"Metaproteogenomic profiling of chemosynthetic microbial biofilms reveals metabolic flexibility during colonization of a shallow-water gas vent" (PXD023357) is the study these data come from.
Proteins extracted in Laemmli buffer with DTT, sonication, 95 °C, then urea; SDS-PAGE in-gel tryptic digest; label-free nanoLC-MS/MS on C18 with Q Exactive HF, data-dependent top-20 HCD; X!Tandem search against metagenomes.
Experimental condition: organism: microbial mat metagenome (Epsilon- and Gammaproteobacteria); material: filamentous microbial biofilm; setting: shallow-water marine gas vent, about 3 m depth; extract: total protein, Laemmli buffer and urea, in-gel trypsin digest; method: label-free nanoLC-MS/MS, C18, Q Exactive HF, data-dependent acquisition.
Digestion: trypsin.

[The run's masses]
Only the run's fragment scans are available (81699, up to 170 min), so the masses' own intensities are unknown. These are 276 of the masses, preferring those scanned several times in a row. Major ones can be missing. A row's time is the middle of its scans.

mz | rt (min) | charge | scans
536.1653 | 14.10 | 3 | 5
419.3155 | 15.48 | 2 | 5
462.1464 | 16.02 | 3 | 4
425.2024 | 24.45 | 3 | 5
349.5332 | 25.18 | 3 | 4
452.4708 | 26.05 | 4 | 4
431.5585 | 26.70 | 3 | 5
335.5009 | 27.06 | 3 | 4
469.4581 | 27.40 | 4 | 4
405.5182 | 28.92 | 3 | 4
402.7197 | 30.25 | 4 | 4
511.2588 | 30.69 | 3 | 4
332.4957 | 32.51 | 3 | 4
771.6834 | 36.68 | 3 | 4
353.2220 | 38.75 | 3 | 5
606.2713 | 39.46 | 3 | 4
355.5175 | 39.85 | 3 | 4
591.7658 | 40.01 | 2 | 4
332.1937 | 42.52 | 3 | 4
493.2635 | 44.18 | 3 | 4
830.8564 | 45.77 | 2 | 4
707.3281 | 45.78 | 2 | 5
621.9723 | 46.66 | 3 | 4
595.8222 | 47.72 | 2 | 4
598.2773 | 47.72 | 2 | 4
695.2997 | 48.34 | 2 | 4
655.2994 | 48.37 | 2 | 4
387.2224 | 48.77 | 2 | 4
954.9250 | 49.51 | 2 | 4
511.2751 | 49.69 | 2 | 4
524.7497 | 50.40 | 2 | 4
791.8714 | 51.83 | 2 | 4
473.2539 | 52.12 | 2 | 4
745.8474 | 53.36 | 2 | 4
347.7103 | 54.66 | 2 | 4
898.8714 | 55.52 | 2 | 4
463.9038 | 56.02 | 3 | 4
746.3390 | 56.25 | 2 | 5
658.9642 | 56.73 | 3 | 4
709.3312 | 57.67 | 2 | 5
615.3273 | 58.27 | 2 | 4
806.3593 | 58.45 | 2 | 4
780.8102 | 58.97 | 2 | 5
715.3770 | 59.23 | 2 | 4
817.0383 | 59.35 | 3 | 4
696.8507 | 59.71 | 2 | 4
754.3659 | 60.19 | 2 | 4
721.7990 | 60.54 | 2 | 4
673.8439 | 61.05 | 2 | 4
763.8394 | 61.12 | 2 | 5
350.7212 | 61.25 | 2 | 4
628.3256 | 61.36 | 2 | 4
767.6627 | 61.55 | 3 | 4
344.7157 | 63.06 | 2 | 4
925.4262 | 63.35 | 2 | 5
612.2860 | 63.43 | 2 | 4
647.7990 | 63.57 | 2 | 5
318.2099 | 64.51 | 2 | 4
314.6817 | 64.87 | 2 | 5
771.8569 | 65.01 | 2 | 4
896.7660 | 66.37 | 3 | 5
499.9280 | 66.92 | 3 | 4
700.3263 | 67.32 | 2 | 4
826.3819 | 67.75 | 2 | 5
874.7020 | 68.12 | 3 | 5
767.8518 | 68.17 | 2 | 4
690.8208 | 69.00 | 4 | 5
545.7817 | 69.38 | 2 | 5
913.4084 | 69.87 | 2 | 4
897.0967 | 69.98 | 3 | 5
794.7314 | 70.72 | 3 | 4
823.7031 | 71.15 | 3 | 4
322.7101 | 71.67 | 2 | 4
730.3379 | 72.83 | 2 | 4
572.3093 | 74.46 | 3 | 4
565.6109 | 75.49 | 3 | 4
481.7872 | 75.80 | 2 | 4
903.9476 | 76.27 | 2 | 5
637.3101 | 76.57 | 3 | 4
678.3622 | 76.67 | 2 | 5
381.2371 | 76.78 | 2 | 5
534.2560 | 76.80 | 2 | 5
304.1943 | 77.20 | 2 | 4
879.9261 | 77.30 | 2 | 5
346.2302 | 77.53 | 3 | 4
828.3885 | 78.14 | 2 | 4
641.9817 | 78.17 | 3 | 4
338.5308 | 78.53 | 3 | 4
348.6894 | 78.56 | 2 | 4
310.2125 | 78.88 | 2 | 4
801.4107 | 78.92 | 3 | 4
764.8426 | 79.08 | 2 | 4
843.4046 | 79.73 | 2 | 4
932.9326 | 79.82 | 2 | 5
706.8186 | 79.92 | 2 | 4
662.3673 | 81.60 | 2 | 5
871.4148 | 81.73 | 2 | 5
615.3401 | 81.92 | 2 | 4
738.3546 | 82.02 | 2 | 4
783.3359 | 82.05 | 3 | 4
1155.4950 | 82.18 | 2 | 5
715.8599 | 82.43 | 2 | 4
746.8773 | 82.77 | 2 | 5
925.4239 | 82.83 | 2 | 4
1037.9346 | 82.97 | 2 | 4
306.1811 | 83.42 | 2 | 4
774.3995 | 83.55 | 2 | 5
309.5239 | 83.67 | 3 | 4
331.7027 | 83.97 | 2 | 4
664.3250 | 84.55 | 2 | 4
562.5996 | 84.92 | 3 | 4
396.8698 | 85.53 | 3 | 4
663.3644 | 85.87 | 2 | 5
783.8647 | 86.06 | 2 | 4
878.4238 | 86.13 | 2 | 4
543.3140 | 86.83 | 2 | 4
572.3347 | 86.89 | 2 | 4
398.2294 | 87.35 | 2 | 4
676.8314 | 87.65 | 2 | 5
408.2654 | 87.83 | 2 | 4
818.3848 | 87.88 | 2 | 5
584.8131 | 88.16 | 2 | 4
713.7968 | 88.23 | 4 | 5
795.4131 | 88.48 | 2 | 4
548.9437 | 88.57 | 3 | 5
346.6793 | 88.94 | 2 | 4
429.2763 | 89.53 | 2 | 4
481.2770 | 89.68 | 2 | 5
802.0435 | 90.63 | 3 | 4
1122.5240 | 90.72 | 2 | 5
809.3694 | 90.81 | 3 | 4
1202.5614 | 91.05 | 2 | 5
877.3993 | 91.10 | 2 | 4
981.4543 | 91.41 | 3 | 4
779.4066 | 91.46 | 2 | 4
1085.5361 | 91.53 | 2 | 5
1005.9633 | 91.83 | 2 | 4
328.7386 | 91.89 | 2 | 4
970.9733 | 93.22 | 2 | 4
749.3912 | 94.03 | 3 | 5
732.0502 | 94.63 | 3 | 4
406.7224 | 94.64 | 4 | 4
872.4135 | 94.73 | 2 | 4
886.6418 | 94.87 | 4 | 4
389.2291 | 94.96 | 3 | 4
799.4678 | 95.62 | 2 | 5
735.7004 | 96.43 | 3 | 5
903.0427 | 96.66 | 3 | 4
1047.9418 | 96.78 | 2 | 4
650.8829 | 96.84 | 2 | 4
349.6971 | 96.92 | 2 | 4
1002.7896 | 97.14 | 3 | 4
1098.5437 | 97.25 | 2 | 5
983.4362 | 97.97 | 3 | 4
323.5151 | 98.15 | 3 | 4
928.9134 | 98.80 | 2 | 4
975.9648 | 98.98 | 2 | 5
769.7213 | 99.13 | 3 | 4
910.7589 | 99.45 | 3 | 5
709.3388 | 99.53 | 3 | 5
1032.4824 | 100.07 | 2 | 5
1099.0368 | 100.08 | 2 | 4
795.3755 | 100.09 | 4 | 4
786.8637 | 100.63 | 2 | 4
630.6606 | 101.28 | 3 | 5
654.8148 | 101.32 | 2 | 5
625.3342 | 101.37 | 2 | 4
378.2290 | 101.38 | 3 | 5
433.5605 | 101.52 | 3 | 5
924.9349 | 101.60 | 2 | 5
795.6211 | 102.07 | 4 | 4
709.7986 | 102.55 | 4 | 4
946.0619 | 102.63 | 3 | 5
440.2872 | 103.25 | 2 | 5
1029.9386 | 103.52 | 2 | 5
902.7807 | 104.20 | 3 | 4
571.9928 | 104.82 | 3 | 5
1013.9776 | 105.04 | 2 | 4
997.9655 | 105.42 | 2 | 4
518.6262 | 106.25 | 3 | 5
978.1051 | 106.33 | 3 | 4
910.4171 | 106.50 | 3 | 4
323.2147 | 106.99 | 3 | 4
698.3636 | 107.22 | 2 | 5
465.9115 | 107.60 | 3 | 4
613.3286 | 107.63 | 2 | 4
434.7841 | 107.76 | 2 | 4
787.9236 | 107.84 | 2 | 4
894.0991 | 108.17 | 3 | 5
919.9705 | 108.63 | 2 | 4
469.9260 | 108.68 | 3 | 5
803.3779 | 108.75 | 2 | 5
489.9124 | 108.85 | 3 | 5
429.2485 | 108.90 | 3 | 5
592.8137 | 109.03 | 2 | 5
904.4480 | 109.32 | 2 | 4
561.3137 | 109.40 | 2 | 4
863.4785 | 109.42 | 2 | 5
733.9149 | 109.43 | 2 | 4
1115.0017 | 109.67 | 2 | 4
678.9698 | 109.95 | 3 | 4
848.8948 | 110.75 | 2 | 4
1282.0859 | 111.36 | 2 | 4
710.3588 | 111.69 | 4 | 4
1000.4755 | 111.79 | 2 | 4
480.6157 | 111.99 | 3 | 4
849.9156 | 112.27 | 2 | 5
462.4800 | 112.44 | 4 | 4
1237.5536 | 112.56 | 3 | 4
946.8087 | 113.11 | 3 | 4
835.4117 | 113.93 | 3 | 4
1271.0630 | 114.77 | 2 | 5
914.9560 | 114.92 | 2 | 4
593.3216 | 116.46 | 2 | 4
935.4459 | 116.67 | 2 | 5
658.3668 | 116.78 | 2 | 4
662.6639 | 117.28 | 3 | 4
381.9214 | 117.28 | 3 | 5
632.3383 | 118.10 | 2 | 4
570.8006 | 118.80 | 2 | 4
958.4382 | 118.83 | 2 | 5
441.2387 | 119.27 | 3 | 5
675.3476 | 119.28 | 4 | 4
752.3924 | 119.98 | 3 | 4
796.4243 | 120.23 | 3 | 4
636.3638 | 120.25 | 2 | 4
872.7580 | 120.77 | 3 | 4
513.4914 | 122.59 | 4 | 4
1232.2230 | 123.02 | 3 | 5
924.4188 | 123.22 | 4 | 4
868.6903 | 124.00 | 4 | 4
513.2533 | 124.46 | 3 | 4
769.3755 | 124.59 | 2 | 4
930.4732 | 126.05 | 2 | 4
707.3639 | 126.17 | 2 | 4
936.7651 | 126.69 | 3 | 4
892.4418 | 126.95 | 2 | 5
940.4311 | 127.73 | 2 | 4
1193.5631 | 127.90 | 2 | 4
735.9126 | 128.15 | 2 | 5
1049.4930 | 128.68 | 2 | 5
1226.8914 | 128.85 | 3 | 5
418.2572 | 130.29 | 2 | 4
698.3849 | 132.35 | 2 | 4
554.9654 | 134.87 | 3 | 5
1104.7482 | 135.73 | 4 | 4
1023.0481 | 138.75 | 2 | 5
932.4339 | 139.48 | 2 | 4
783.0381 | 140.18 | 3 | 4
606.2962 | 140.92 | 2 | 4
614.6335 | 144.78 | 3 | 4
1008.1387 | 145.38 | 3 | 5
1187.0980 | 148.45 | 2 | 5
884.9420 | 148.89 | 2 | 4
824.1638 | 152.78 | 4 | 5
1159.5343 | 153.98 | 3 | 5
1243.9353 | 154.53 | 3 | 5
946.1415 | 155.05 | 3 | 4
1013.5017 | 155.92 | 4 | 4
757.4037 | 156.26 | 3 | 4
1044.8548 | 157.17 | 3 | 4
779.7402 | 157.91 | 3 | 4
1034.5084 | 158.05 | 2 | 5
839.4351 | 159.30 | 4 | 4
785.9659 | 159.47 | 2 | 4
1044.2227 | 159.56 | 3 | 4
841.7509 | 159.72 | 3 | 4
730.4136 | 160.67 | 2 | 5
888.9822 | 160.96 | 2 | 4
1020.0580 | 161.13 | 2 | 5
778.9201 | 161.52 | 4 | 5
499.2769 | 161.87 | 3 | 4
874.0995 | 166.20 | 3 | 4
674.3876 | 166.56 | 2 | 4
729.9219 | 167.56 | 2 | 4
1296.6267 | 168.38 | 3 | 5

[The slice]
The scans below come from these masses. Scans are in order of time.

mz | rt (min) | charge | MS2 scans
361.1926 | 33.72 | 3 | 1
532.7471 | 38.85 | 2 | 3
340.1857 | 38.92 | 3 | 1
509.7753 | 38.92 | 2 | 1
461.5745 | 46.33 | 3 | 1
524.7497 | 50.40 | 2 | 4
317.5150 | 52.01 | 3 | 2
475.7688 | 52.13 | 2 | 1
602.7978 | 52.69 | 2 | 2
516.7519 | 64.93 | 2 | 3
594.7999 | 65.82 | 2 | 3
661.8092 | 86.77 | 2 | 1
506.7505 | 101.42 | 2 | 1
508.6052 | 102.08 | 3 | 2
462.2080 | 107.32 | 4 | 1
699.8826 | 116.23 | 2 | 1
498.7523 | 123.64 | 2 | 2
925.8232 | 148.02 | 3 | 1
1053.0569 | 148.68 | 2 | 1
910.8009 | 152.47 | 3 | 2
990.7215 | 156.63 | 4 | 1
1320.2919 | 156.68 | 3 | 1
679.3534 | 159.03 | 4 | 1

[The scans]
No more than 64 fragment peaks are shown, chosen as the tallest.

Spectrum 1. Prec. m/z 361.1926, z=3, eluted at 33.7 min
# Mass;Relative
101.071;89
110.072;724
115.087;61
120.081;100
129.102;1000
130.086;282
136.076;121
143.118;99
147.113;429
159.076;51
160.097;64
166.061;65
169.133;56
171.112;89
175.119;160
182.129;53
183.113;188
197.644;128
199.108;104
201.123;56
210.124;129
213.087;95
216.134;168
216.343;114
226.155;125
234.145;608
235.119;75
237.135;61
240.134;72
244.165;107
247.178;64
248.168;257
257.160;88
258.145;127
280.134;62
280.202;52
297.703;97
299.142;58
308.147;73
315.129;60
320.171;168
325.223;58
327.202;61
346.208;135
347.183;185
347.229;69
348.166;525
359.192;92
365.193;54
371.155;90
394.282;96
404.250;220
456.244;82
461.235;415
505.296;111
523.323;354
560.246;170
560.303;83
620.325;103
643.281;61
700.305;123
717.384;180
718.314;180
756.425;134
Candidates, best first:
#1 QVHPDTGISK (0.99)
Annotation: y(1)-H2O 129.102 | imm. H 110.072 | y(2) 234.145 | b(3)-NH3 348.166 | y(1) 147.113 | y(1)-NH3 130.086 | y(4) 404.250 | internal-IS-H2O 183.113 | b(3)-H2O 347.183 | y(7) 717.384 | b(7)-NH3 718.314 | b(5)-NH3 560.246 | y(2)-H2O 216.134 | b(2)-H2O 210.124 | internal-GIS 258.145 | y(5) 505.296 | y(6) 620.325 | internal-GI-CO 143.118 | internal-PD 213.087 | y(7)^2 359.192 | internal-PDTG 371.155 | internal-GI 171.112 | a(1) 101.071 | internal-HP 235.119 | internal-GIS-H2O 240.134 | y(3) 347.229 | b(5)-H2O^2 280.134 | internal-VH 237.135 | internal-IS 201.123 | b(3) 365.193 | internal-TG 159.076

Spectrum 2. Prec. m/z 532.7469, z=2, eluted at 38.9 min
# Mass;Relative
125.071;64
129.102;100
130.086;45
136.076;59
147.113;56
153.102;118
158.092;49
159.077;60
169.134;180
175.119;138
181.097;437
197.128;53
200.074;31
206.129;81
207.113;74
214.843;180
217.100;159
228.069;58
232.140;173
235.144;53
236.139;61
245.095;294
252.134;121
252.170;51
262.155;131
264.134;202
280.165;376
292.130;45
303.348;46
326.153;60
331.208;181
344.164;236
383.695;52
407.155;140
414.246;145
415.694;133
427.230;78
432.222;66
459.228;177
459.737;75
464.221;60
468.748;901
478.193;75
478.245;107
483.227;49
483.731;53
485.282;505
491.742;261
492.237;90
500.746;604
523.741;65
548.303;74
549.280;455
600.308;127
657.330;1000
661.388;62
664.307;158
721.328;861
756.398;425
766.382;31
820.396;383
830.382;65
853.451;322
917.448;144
Candidates, best first:
#1 M[Oxidation]PVGDAM[Oxidation]VGR (0.99)
Annotation: y(7)-CH4SO 657.330 | y(7) 721.328 | p-CH4SO^2 500.746 | y(5)-CH4SO 485.282 | y(5) 549.280 | b(2)-CH4SO 181.097 | y(8)-CH4SO 756.398 | y(8) 820.396 | b(3)-CH4SO 280.165 | y(9)-CH4SO 853.451 | b(2) 245.095 | b(3) 344.164 | y(3) 331.208 | y(9)^2 459.228 | y(2) 232.140 | a(2) 217.100 | y(6) 664.307 | y(4)-CH4SO 414.246 | y(9) 917.448 | y(1) 175.119 | y(6)-CH4SO 600.308 | y(4) 478.245 | y(9)-CH4SO^2 427.230 | p-H2O^2 523.741 | b(3)-H2O 326.153 | y(1)-NH3 158.092

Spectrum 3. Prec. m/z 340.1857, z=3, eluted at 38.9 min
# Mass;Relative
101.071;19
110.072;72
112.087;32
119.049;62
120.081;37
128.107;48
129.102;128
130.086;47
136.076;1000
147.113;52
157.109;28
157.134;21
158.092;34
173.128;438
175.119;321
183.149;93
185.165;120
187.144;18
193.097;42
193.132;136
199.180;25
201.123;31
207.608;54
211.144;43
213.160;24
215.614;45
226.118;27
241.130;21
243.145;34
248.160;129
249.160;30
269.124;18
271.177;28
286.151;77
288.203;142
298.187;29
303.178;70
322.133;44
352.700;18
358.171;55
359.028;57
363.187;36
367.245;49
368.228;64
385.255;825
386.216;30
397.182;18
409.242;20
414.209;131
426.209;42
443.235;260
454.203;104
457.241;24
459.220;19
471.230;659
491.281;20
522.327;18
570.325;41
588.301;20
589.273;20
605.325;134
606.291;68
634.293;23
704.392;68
Candidates, best first:
#1 REQGYPIR (0.99)
Annotation: imm. Y 136.076 | y(3) 385.255 | b(4) 471.230 | y(1) 175.119 | a(4) 443.235 | y(2) 288.203 | y(3)^2 193.132 | b(3) 414.209 | b(4)-NH3 454.203 | internal-PI-CO 183.149 | b(2) 286.151 | y(3)-NH3 368.228 | b(3)^2 207.608 | y(3)-H2O 367.245 | internal-PI 211.144 | y(1)-NH3 158.092 | imm. R-NH3 112.087 | a(3) 386.216 | y(1)-H2O 157.109 | y(2)-NH3 271.177 | b(5) 634.293 | imm. Q 101.071 | b(3)-NH3 397.182 | b(2)-NH3 269.124

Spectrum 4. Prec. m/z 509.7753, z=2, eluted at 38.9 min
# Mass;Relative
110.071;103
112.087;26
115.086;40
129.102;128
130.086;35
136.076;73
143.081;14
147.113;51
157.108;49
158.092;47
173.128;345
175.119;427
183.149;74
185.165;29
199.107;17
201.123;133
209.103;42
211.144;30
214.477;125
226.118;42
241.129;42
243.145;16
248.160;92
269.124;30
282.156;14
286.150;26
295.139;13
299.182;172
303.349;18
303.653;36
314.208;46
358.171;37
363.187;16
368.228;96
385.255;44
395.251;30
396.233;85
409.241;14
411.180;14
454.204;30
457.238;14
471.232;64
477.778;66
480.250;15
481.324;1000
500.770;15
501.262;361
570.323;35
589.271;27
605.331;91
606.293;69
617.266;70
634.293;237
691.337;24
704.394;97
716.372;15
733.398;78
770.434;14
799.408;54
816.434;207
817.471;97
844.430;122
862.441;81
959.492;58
The same neutral mass as scan 3, in a different charge state and at about the same time. Recurring here: scan 3's b(2), b(4), b(5), y(1) and y(3).
Candidates, best first:
#1 REQGYPIR (0.99)
Annotation: y(1) 175.119 | p-NH3^2 501.262 | b(5) 634.293 | a(7) 816.434 | b(7) 844.430 | y(3)-NH3 368.228 | y(7) 862.441 | y(6) 733.398 | imm. Y 136.076 | b(5)-NH3 617.266 | b(4) 471.232 | y(1)-H2O 157.108 | y(1)-NH3 158.092 | y(3) 385.255 | b(4)-NH3 454.204 | b(2)-NH3 269.124 | b(2) 286.150 | imm. R-NH3 112.087 | p-H2O^2 500.770 | y(6)-NH3 716.372

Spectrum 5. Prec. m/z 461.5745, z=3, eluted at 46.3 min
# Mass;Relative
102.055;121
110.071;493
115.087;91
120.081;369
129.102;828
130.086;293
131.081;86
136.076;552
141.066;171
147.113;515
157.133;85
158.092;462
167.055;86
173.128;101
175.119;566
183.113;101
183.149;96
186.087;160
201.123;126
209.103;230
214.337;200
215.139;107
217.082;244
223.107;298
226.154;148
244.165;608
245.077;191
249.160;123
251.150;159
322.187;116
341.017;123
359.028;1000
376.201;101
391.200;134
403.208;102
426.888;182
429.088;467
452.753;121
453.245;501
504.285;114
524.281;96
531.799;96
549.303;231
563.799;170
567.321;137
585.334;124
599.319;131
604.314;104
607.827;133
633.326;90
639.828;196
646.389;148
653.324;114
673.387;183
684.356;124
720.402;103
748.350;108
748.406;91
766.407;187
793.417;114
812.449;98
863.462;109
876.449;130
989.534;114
Candidates, best first:
#1 NAAHLKDELM[Oxidation]PK (0.99)
Annotation: y(1)-H2O 129.102 | y(2) 244.165 | y(1) 147.113 | imm. H 110.071 | a(2) 158.092 | y(1)-NH3 130.086 | y(9)^2 563.799 | b(2) 186.087 | y(2)-H2O 226.154 | y(10)-CH4SO^2 567.321 | y(3) 391.200 | y(10)^2 599.319 | y(7) 876.449 | y(6)-CH4SO 684.356 | imm. E 102.055 | internal-AHL 322.187 | y(4) 504.285 | y(8) 989.534 | y(6) 748.350 | y(9)^3 376.201 | y(7)-CH4SO 812.449 | y(9)-CH4SO^2 531.799 | y(5) 633.326

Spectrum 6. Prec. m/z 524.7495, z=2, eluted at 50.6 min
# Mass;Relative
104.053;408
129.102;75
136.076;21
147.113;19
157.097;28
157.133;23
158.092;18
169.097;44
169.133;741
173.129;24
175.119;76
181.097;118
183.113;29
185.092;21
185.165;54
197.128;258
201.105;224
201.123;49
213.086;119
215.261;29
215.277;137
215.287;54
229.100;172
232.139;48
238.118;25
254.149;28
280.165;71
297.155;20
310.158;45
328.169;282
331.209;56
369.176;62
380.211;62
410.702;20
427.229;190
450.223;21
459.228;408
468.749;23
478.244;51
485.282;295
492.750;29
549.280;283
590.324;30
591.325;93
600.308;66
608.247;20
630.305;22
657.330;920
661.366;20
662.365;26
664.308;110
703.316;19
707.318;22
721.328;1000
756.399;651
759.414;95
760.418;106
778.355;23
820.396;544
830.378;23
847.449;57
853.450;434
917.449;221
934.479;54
Relative to scan 2, the neutral mass is about 15.99 Da lighter. Recurring here: that scan's y(3), y(4), y(5), y(6), y(7), y(8), y(9) and y(9)^2. Moved by the same mass: that scan's b(2) to 229.100, b(3) to 328.169.
Candidates, best first:
#1 MPVGDAM[Oxidation]VGR (0.99)
Annotation: y(7) 721.328 | y(7)-CH4SO 657.330 | internal-PV-CO 169.133 | y(8)-CH4SO 756.399 | y(8) 820.396 | y(9)-CH4SO 853.450 | imm. M 104.053 | y(9)^2 459.228 | y(5)-CH4SO 485.282 | y(5) 549.280 | b(3) 328.169 | internal-PV 197.128 | a(2) 201.105 | y(9) 917.449 | y(9)-CH4SO^2 427.229 | b(2) 229.100 | y(6) 664.308 | y(1) 175.119 | internal-VG-CO 129.102 | y(6)-CH4SO 600.308 | internal-PVGD 369.176 | y(3) 331.209 | y(4) 478.244 | y(2) 232.139 | b(3)-H2O 310.158 | p-CH4SO^2 492.750 | internal-VG 157.097 | internal-PVG 254.149 | y(9)-H2O^2 450.223 | y(8)^2 410.702 | y(7)-H2O 703.316 | y(1)-NH3 158.092

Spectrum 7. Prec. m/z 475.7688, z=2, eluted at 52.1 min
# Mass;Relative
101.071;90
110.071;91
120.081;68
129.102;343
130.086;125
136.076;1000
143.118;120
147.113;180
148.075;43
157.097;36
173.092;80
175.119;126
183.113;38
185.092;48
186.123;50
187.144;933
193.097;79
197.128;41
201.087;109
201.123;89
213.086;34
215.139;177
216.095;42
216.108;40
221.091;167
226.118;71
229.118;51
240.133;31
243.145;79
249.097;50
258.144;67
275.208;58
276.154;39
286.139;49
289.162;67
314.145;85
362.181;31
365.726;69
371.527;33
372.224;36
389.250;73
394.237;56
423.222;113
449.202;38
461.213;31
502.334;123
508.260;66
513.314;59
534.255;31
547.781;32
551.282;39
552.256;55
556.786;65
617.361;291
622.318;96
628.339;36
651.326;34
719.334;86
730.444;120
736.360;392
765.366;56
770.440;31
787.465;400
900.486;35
Candidates, best first:
#1 YGIDLNKK (0.99)
Annotation: imm. Y 136.076 | y(7) 787.465 | y(1)-H2O 129.102 | y(5) 617.361 | y(1) 147.113 | b(2) 221.091 | y(1)-NH3 130.086 | y(4) 502.334 | y(6) 730.444 | a(2) 193.097 | y(3) 389.250 | y(6)^2 365.726 | y(2) 275.208 | y(7)^2 394.237 | internal-GID 286.139 | b(4) 449.202 | y(3)-NH3 372.224 | y(7)-NH3 770.440

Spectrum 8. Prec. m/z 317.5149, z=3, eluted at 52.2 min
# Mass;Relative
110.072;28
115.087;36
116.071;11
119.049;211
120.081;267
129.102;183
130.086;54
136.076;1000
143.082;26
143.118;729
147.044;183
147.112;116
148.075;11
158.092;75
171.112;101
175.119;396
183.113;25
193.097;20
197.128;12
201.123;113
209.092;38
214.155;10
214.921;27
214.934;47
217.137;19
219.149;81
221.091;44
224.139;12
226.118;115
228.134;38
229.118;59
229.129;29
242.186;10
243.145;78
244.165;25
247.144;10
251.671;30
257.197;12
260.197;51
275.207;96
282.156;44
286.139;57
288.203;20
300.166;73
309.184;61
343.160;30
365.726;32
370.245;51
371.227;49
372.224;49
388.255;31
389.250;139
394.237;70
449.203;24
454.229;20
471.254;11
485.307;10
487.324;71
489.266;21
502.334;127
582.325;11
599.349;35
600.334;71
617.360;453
Same neutral mass as scan 7, in a different charge state and at about the same time. Shared peaks include scan 7's b(4), y(1), y(2), y(3), y(4), y(5), y(6)^2 and y(7)^2.
Candidates, best first:
#1 YGIDLNKK (0.99)
Annotation: imm. Y 136.076 | internal-GI-CO 143.118 | y(5) 617.360 | y(1)-H2O 129.102 | y(3) 389.250 | y(4) 502.334 | y(1) 147.112 | internal-ID-CO 201.123 | internal-GI 171.112 | y(2) 275.207 | internal-NK 243.145 | y(5)-NH3 600.334 | y(7)^2 394.237 | y(5)^2 309.184 | internal-ID 229.118 | internal-GID 286.139 | y(1)-NH3 130.086 | y(3)-NH3 372.224 | b(2) 221.091 | internal-LN 228.134 | y(5)-H2O 599.349 | y(6)^2 365.726 | internal-DLN 343.160 | y(4)^2 251.671 | b(4) 449.203 | a(2) 193.097 | y(2)-H2O 257.197 | internal-DLNK 471.254 | y(4)-NH3 485.307

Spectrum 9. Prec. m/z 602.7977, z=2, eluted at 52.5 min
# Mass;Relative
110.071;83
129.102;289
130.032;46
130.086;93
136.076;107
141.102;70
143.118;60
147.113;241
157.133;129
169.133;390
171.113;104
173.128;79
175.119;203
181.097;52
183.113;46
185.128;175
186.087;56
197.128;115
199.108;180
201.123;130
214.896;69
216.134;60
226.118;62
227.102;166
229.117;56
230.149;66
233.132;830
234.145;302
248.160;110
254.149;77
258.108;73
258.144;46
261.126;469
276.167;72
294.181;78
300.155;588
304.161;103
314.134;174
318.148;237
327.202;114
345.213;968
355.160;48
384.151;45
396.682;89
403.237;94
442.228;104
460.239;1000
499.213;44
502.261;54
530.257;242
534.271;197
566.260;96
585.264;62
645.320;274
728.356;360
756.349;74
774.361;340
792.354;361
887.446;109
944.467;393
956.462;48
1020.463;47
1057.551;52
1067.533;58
Candidates, best first:
#1 LADLPESGQM[Oxidation]K (0.99)
Annotation: b(3) 300.155 | y(7) 792.354 | y(7)-CH4SO 728.356 | y(1)-H2O 129.102 | y(1) 147.113 | b(2) 185.128 | a(2) 157.133 | y(5) 566.260 | y(1)-NH3 130.086 | y(7)^2 396.682 | y(2)-CH4SO 230.149 | y(5)-CH4SO 502.261 | y(9)-CH4SO 956.462 | y(9) 1020.463

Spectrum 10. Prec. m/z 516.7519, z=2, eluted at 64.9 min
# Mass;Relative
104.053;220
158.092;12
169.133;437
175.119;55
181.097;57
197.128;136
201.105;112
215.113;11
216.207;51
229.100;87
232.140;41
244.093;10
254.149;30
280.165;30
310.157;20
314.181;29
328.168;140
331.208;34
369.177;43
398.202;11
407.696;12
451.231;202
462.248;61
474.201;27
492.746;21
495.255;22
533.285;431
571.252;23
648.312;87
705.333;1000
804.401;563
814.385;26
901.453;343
Compared with scan 6, the neutral mass is about 16.00 Da lighter. Shared peaks include scan 6's b(2), b(3), y(1), y(2) and y(3). Moved by the same mass: that scan's y(4) to 462.248, y(5) to 533.285, y(6) to 648.312, y(7) to 705.333, y(8) to 804.401.
Candidates, best first:
#1 MPVGDAMVGR (0.99)
Annotation: y(7) 705.333 | y(8) 804.401 | internal-PV-CO 169.133 | y(5) 533.285 | y(9) 901.453 | imm. M 104.053 | y(9)^2 451.231 | b(3) 328.168 | internal-PV 197.128 | a(2) 201.105 | y(6) 648.312 | b(2) 229.100 | y(4) 462.248 | y(1) 175.119 | internal-PVGD 369.177 | y(2) 232.140 | y(3) 331.208 | internal-PVG 254.149 | y(3)-NH3 314.181 | b(6) 571.252 | b(3)-H2O 310.157 | y(1)-NH3 158.092 | y(2)-NH3 215.113 | internal-GDA 244.093

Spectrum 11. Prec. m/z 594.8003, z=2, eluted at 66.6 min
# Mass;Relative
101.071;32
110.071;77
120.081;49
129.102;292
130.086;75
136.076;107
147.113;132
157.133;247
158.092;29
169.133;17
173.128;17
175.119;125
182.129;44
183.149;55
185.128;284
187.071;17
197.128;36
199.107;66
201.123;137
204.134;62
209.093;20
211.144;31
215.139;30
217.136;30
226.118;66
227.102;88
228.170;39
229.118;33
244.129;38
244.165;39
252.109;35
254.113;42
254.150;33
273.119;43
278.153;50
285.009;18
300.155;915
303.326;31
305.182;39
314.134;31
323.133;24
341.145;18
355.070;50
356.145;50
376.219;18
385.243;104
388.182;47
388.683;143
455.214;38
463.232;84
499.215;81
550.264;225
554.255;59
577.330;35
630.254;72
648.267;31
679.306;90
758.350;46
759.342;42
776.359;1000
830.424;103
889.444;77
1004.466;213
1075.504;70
Relative to scan 9, the neutral mass is about 15.99 Da lighter. Shared peaks include scan 9's b(2), b(3) and y(1). Shifted by that mass, divided by the ion's charge: scan 9's y(5) to 550.264, y(7) to 776.359, y(7)^2 to 388.683, y(9) to 1004.466.
Candidates, best first:
#1 LADLPESGQMK (0.99)
Annotation: y(7) 776.359 | b(3) 300.155 | y(1)-H2O 129.102 | b(2) 185.128 | a(2) 157.133 | y(5) 550.264 | y(9) 1004.466 | y(7)^2 388.683 | internal-DL-CO 201.123 | y(1) 147.113 | y(6) 679.306 | internal-PE 227.102 | y(4) 463.232 | internal-PESGQ 499.215 | y(8) 889.444 | y(1)-NH3 130.086 | internal-PESGQM 630.254 | y(10) 1075.504 | internal-PE-CO 199.107 | internal-LP-CO 183.149 | y(2) 278.153 | y(7)-H2O 758.350 | internal-SGQ 273.119 | internal-DLPE 455.214 | internal-DL 229.118 | imm. Q 101.071 | internal-LP 211.144 | internal-PES 314.134 | internal-PE-H2O 209.093 | internal-AD 187.071

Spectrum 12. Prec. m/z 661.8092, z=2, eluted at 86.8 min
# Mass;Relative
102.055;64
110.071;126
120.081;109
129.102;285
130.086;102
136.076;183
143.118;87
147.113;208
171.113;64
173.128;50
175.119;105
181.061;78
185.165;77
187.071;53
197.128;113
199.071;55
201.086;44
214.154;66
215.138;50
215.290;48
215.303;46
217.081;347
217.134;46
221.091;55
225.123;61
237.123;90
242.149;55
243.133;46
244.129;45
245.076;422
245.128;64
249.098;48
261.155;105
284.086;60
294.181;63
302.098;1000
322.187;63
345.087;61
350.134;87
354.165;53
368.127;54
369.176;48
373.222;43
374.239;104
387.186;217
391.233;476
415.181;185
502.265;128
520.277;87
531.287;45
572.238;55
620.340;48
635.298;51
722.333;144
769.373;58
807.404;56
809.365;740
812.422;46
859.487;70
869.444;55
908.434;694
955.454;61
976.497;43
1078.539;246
Candidates, best first:
#1 DEGLVSSDEPFK (0.99)
Annotation: b(3) 302.098 | y(7) 809.365 | y(8) 908.434 | y(3) 391.233 | b(2) 245.076 | a(2) 217.081 | y(1)-H2O 129.102 | y(10) 1078.539 | a(4) 387.186 | y(1) 147.113 | b(4) 415.181 | y(6) 722.333 | y(4)-H2O 502.265 | imm. F 120.081 | y(1)-NH3 130.086 | y(4) 520.277 | internal-GL-CO 143.118 | internal-PF 245.128 | imm. E 102.055 | internal-GL 171.113 | y(2) 294.181 | b(3)-H2O 284.086 | internal-EG 187.071 | y(5) 635.298 | internal-PF-CO 217.134 | y(3)-H2O 373.222

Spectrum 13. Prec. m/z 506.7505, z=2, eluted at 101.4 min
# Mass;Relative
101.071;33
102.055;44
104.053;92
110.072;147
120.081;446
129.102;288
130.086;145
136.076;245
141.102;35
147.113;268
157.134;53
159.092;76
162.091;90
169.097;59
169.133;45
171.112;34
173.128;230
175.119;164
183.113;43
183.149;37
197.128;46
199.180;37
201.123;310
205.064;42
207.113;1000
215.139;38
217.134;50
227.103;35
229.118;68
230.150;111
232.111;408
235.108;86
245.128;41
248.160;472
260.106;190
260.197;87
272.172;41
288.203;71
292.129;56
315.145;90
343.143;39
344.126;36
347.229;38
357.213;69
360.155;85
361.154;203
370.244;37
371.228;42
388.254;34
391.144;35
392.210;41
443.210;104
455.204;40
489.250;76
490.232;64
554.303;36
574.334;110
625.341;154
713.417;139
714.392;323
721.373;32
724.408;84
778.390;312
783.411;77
Candidates, best first:
#1 SFGM[Oxidation]WQLK (0.99)
Annotation: a(2) 207.113 | imm. F 120.081 | y(6)-CH4SO 714.392 | y(6) 778.390 | y(1)-H2O 129.102 | y(1) 147.113 | y(1)-NH3 130.086 | y(4) 574.334 | imm. M 104.053 | y(2) 260.197 | b(2) 235.108 | imm. W 159.092 | b(3) 292.129 | y(3)-NH3 371.228 | y(3)-H2O 370.244 | internal-GM[Oxidation]W 391.144 | y(3) 388.254 | imm. Q 101.071 | y(5) 721.373

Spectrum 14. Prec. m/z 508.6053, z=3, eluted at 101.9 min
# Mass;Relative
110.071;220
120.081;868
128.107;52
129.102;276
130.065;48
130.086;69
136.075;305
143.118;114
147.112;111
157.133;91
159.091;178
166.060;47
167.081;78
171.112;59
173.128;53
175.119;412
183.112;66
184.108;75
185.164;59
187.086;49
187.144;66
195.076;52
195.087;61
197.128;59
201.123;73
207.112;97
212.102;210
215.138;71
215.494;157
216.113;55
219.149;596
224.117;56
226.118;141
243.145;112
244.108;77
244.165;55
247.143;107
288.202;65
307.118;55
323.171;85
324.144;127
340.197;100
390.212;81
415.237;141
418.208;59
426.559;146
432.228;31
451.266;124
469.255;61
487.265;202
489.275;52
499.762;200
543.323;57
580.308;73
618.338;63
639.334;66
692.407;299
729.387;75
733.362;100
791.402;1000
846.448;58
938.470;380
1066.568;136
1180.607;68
Candidates, best first: no reliable match

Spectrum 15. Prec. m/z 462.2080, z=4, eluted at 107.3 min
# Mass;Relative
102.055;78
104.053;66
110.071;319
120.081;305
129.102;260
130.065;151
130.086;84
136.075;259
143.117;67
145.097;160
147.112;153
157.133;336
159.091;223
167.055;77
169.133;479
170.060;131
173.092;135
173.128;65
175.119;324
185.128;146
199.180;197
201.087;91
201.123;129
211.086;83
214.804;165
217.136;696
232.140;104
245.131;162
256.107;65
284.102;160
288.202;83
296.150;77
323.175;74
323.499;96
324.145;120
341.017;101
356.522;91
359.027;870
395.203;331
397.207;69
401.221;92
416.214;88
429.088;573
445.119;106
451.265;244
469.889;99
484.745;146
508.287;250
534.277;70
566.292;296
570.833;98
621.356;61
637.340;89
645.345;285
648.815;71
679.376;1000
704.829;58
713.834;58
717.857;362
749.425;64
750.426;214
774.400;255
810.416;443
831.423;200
Candidates, best first:
#1 M[Oxidation]SWDNDIHWHLYGR (0.98)
Annotation: y(3) 395.203 | y(1) 175.119 | imm. H 110.071 | y(5) 645.345 | imm. Y 136.075 | y(4) 508.287 | imm. W 159.091 | y(6) 831.423 | y(7)^2 484.745 | y(2) 232.140 | y(7)^3 323.499 | y(6)^2 416.214 | y(5)^2 323.175 | imm. M 104.053

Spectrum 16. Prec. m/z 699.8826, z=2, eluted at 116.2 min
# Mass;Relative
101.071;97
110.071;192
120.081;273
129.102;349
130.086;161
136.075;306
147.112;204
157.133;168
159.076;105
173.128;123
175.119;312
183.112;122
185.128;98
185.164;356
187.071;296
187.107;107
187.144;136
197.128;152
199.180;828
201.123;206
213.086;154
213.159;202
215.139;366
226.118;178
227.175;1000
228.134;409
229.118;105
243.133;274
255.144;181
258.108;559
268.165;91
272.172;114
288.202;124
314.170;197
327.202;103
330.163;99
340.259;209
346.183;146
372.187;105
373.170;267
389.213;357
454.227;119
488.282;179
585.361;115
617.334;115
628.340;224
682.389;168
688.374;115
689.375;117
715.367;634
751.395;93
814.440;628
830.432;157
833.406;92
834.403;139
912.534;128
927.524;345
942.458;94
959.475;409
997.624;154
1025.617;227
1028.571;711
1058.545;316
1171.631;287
Candidates, best first:
#1 GEAITLVSPNELR (0.99)
Annotation: y(9) 1028.571 | y(6) 715.367 | y(7) 814.440 | b(3) 258.108 | y(8) 927.524 | y(1) 175.119 | b(2) 187.071 | y(5) 628.340 | internal-EAI 314.170 | y(2) 288.202 | b(5)-H2O 454.227 | a(2) 159.076

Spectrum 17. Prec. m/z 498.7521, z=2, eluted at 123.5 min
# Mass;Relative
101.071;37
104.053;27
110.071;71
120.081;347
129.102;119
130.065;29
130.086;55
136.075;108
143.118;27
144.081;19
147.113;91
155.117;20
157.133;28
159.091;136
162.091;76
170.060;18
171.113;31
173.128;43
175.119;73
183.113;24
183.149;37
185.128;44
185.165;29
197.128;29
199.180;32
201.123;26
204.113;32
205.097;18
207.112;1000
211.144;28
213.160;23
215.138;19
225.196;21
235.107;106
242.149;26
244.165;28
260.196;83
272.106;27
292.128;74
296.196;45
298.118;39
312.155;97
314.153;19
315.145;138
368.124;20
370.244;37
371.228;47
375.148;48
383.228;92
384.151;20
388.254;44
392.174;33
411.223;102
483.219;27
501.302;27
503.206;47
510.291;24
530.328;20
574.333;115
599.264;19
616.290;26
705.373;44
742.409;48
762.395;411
Compared with scan 13, this peptide measures about 16.00 Da lighter. The peaks in common include that scan's b(2), b(3), y(1), y(2), y(3) and y(4). Moved by the same mass: scan 13's y(5) to 705.373, y(6) to 762.395.
Candidates, best first:
#1 SFGMWQLK (0.99)
Annotation: a(2) 207.112 | y(6) 762.395 | imm. F 120.081 | internal-WQ 315.145 | imm. W 159.091 | y(1)-H2O 129.102 | y(4) 574.333 | b(2) 235.107 | y(1) 147.113 | y(2) 260.196 | b(3) 292.128 | y(1)-NH3 130.086 | internal-GMW 375.148 | internal-GMWQ 503.206 | y(3)-NH3 371.228 | y(5) 705.373 | y(3) 388.254 | imm. Q 101.071 | y(3)-H2O 370.244 | imm. M 104.053 | internal-QL 242.149 | internal-FG 205.097

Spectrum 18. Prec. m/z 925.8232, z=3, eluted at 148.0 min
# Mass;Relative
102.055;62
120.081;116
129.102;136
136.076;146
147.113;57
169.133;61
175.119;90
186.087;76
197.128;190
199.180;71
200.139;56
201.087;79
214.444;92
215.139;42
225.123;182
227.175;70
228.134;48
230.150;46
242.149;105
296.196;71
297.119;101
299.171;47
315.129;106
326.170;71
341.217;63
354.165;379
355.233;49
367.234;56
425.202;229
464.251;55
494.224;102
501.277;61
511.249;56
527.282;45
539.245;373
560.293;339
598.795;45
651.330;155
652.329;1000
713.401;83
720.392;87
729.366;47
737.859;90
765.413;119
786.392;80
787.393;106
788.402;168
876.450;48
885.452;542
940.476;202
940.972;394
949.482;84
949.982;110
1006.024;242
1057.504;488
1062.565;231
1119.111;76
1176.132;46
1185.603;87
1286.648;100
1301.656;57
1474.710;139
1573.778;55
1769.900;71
Candidates, best first:
#1 EAQANLLIH[Oxidation]PVVGMTKPGDIDHFTR (0.70)
#2 anything else (0.30)
Annotation: y(16)^2 885.452 | y(9) 1057.504 | y(4) 560.293 | y(6) 788.402 | y(13) 1474.710 | imm. F 120.081 | y(14)^2 787.393 | y(11) 1286.648 | y(1) 175.119 | y(13)^2 737.859 | y(10) 1185.603 | b(2) 201.087 | y(16) 1769.900 | internal-PVV 296.196 | internal-NLL 341.217 | a(1) 102.055 | y(14) 1573.778 | y(16)-H2O^2 876.450 | internal-ANL 299.171

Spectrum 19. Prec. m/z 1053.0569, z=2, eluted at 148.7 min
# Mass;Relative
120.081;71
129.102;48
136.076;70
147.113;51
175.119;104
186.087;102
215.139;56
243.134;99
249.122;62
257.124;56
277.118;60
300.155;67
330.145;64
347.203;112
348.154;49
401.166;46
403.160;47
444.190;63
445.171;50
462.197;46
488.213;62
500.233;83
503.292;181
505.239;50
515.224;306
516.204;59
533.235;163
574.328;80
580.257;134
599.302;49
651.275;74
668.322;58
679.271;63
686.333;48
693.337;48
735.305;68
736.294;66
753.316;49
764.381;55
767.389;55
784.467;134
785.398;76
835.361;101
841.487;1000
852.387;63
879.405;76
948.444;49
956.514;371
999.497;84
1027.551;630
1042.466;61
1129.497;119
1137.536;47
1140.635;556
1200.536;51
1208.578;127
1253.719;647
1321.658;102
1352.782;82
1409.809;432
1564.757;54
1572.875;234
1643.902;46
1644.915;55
Candidates, best first: not identified

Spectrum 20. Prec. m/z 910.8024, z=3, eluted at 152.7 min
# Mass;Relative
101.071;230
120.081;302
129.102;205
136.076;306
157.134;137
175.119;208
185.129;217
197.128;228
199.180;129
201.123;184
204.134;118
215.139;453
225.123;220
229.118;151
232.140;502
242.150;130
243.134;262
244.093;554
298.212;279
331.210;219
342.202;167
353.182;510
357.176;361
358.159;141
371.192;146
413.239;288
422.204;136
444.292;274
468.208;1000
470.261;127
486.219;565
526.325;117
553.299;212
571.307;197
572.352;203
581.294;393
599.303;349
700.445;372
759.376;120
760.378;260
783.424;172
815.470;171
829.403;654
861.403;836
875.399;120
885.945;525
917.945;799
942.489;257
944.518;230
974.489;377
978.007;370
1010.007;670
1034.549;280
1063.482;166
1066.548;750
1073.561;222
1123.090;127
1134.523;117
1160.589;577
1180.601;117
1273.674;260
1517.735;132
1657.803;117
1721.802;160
Candidates, best first: unidentified

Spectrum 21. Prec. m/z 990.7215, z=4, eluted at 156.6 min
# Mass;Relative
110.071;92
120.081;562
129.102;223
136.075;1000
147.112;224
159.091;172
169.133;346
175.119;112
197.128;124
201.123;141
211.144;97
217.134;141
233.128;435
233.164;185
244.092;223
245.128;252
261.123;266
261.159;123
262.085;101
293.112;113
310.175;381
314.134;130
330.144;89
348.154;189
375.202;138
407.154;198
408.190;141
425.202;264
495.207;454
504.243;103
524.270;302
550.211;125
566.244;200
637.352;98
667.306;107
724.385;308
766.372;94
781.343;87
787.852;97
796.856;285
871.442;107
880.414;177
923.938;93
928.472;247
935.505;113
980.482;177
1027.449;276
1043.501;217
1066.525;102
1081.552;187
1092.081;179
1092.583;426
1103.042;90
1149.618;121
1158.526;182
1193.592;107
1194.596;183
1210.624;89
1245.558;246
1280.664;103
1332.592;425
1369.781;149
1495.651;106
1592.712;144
Candidates, best first:
#1 FLNEYVQN[Deamidated]C[Carbamidomethyl]INTVHILPFYPYSSDDGFSIVDYK via the M+1 peak (0.40)
#2 FLNEYVQNC[Carbamidomethyl]IN[Deamidated]TVHILPFYPYSSDDGFSIVDYK via the M+1 peak (0.40)
#3 FLNEYVQ[Deamidated]NC[Carbamidomethyl]INTVHILPFYPYSSDDGFSIVDYK via the M+1 peak (0.10)
Annotation, taking the likeliest candidate: imm. Y 136.075 | imm. F 120.081 | internal-YP-CO 233.128 | y(12) 1332.592 | y(2) 310.175 | y(6) 724.385 | y(4) 524.270 | y(14)^2 796.856 | internal-YP 261.123 | y(3) 425.202 | internal-PF 245.128 | y(8) 928.472 | y(11) 1245.558 | y(1) 147.112 | internal-NE 244.092 | y(1)-H2O 129.102 | y(9) 1043.501 | internal-NEY 407.154 | internal-PYS 348.154 | a(2) 233.164 | y(10) 1158.526 | b(16)^2 980.482 | y(14) 1592.712 | internal-TV 201.123 | internal-PF-CO 217.134 | internal-PFY 408.190 | b(3) 375.202 | internal-PYSSD 550.211 | b(2) 261.159 | internal-EY 293.112 | b(5) 667.306 | y(13) 1495.651 | b(4) 504.243 | y(5) 637.352 | internal-LP 211.144 | y(14)-H2O^2 787.852 | b(6) 766.372 | b(15)^2 923.938 | imm. H 110.071 | internal-PYS-H2O 330.144

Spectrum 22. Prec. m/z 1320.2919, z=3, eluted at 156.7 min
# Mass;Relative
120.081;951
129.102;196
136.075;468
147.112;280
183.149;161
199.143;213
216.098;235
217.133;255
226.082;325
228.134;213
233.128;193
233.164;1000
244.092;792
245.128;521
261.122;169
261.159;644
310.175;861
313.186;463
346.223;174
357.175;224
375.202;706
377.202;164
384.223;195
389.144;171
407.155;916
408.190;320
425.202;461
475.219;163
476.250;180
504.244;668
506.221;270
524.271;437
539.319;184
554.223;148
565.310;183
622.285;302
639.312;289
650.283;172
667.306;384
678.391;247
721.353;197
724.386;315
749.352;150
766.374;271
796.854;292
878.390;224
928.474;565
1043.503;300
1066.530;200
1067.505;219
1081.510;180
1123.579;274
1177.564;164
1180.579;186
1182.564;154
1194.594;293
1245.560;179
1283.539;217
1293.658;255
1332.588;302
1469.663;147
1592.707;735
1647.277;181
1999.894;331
Candidates, best first:
#1 FLNEYVQNC[Carbamidomethyl]INTVHILPFYPYSSDDGFSIVDYK via the M+1 peak (0.35)
#2 FLNEYVQN[Deamidated]C[Carbamidomethyl]INTVHILPFYPYSSDDGFSIVDYK (0.30)
#3 FLNEYVQNC[Carbamidomethyl]IN[Deamidated]TVHILPFYPYSSDDGFSIVDYK (0.30)
#4 FLNEYVQ[Deamidated]NC[Carbamidomethyl]INTVHILPFYPYSSDDGFSIVDYK (0.05)
Annotation, taking the likeliest candidate: a(2) 233.164 | imm. F 120.081 | internal-NEY 407.155 | y(2) 310.175 | internal-NE 244.092 | y(14) 1592.707 | b(3) 375.202 | b(4) 504.244 | b(2) 261.159 | y(8) 928.474 | internal-PF 245.128 | imm. Y 136.075 | y(3) 425.202 | y(4) 524.271 | b(5) 667.306 | y(17) 1999.894 | internal-NE-H2O 226.082 | internal-PFY 408.190 | y(6) 724.386 | y(12) 1332.588 | y(9) 1043.503 | y(14)^2 796.854 | a(5) 639.312 | y(1) 147.112 | b(6) 766.374 | internal-NEYV 506.221 | internal-PF-CO 217.133 | internal-NT 216.098 | internal-LNE 357.175 | y(15)^2 878.390 | internal-LN 228.134 | y(1)-H2O 129.102 | internal-YP-CO 233.128 | a(4) 476.250 | y(11) 1245.560 | b(5)-NH3 650.283 | internal-NEY-H2O 389.144 | internal-YP 261.122 | b(6)-NH3 749.352

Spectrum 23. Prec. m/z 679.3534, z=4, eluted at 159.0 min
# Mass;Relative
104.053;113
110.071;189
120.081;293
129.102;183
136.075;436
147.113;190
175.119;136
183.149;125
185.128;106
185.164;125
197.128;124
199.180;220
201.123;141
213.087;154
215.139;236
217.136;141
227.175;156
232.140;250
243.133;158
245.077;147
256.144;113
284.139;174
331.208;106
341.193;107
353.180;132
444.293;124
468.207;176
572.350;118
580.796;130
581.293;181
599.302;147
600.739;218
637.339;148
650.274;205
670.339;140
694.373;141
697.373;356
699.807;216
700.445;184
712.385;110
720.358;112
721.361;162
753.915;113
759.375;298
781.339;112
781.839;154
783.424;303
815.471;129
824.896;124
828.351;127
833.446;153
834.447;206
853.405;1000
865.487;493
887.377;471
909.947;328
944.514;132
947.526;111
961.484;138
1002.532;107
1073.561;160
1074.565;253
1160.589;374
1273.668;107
Candidates, best first: unknown

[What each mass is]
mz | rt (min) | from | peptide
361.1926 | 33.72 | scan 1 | QVHPDTGISK
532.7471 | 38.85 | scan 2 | M[Oxidation]PVGDAM[Oxidation]VGR
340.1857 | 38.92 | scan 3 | REQGYPIR
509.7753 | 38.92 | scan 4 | REQGYPIR
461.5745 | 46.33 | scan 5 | NAAHLKDELM[Oxidation]PK
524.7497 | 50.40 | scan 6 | MPVGDAM[Oxidation]VGR
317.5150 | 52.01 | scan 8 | YGIDLNKK
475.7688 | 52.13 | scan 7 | YGIDLNKK
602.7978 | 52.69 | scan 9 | LADLPESGQM[Oxidation]K
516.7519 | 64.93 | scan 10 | MPVGDAMVGR
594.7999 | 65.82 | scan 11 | LADLPESGQMK
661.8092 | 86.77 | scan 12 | DEGLVSSDEPFK
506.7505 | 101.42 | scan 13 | SFGM[Oxidation]WQLK
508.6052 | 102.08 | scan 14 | unknown
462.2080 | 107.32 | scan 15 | M[Oxidation]SWDNDIHWHLYGR
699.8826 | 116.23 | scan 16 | GEAITLVSPNELR
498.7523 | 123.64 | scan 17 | SFGMWQLK
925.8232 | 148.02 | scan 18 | EAQANLLIH[Oxidation]PVVGMTKPGDIDHFTR (uncertain)
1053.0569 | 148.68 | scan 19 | unknown
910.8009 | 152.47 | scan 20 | unknown
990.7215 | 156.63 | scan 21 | FLNEYVQN[Deamidated]C[Carbamidomethyl]INTVHILPFYPYSSDDGFSIVDYK via the M+1 peak (uncertain)
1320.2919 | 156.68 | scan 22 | FLNEYVQNC[Carbamidomethyl]INTVHILPFYPYSSDDGFSIVDYK via the M+1 peak (uncertain)
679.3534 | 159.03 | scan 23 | unknown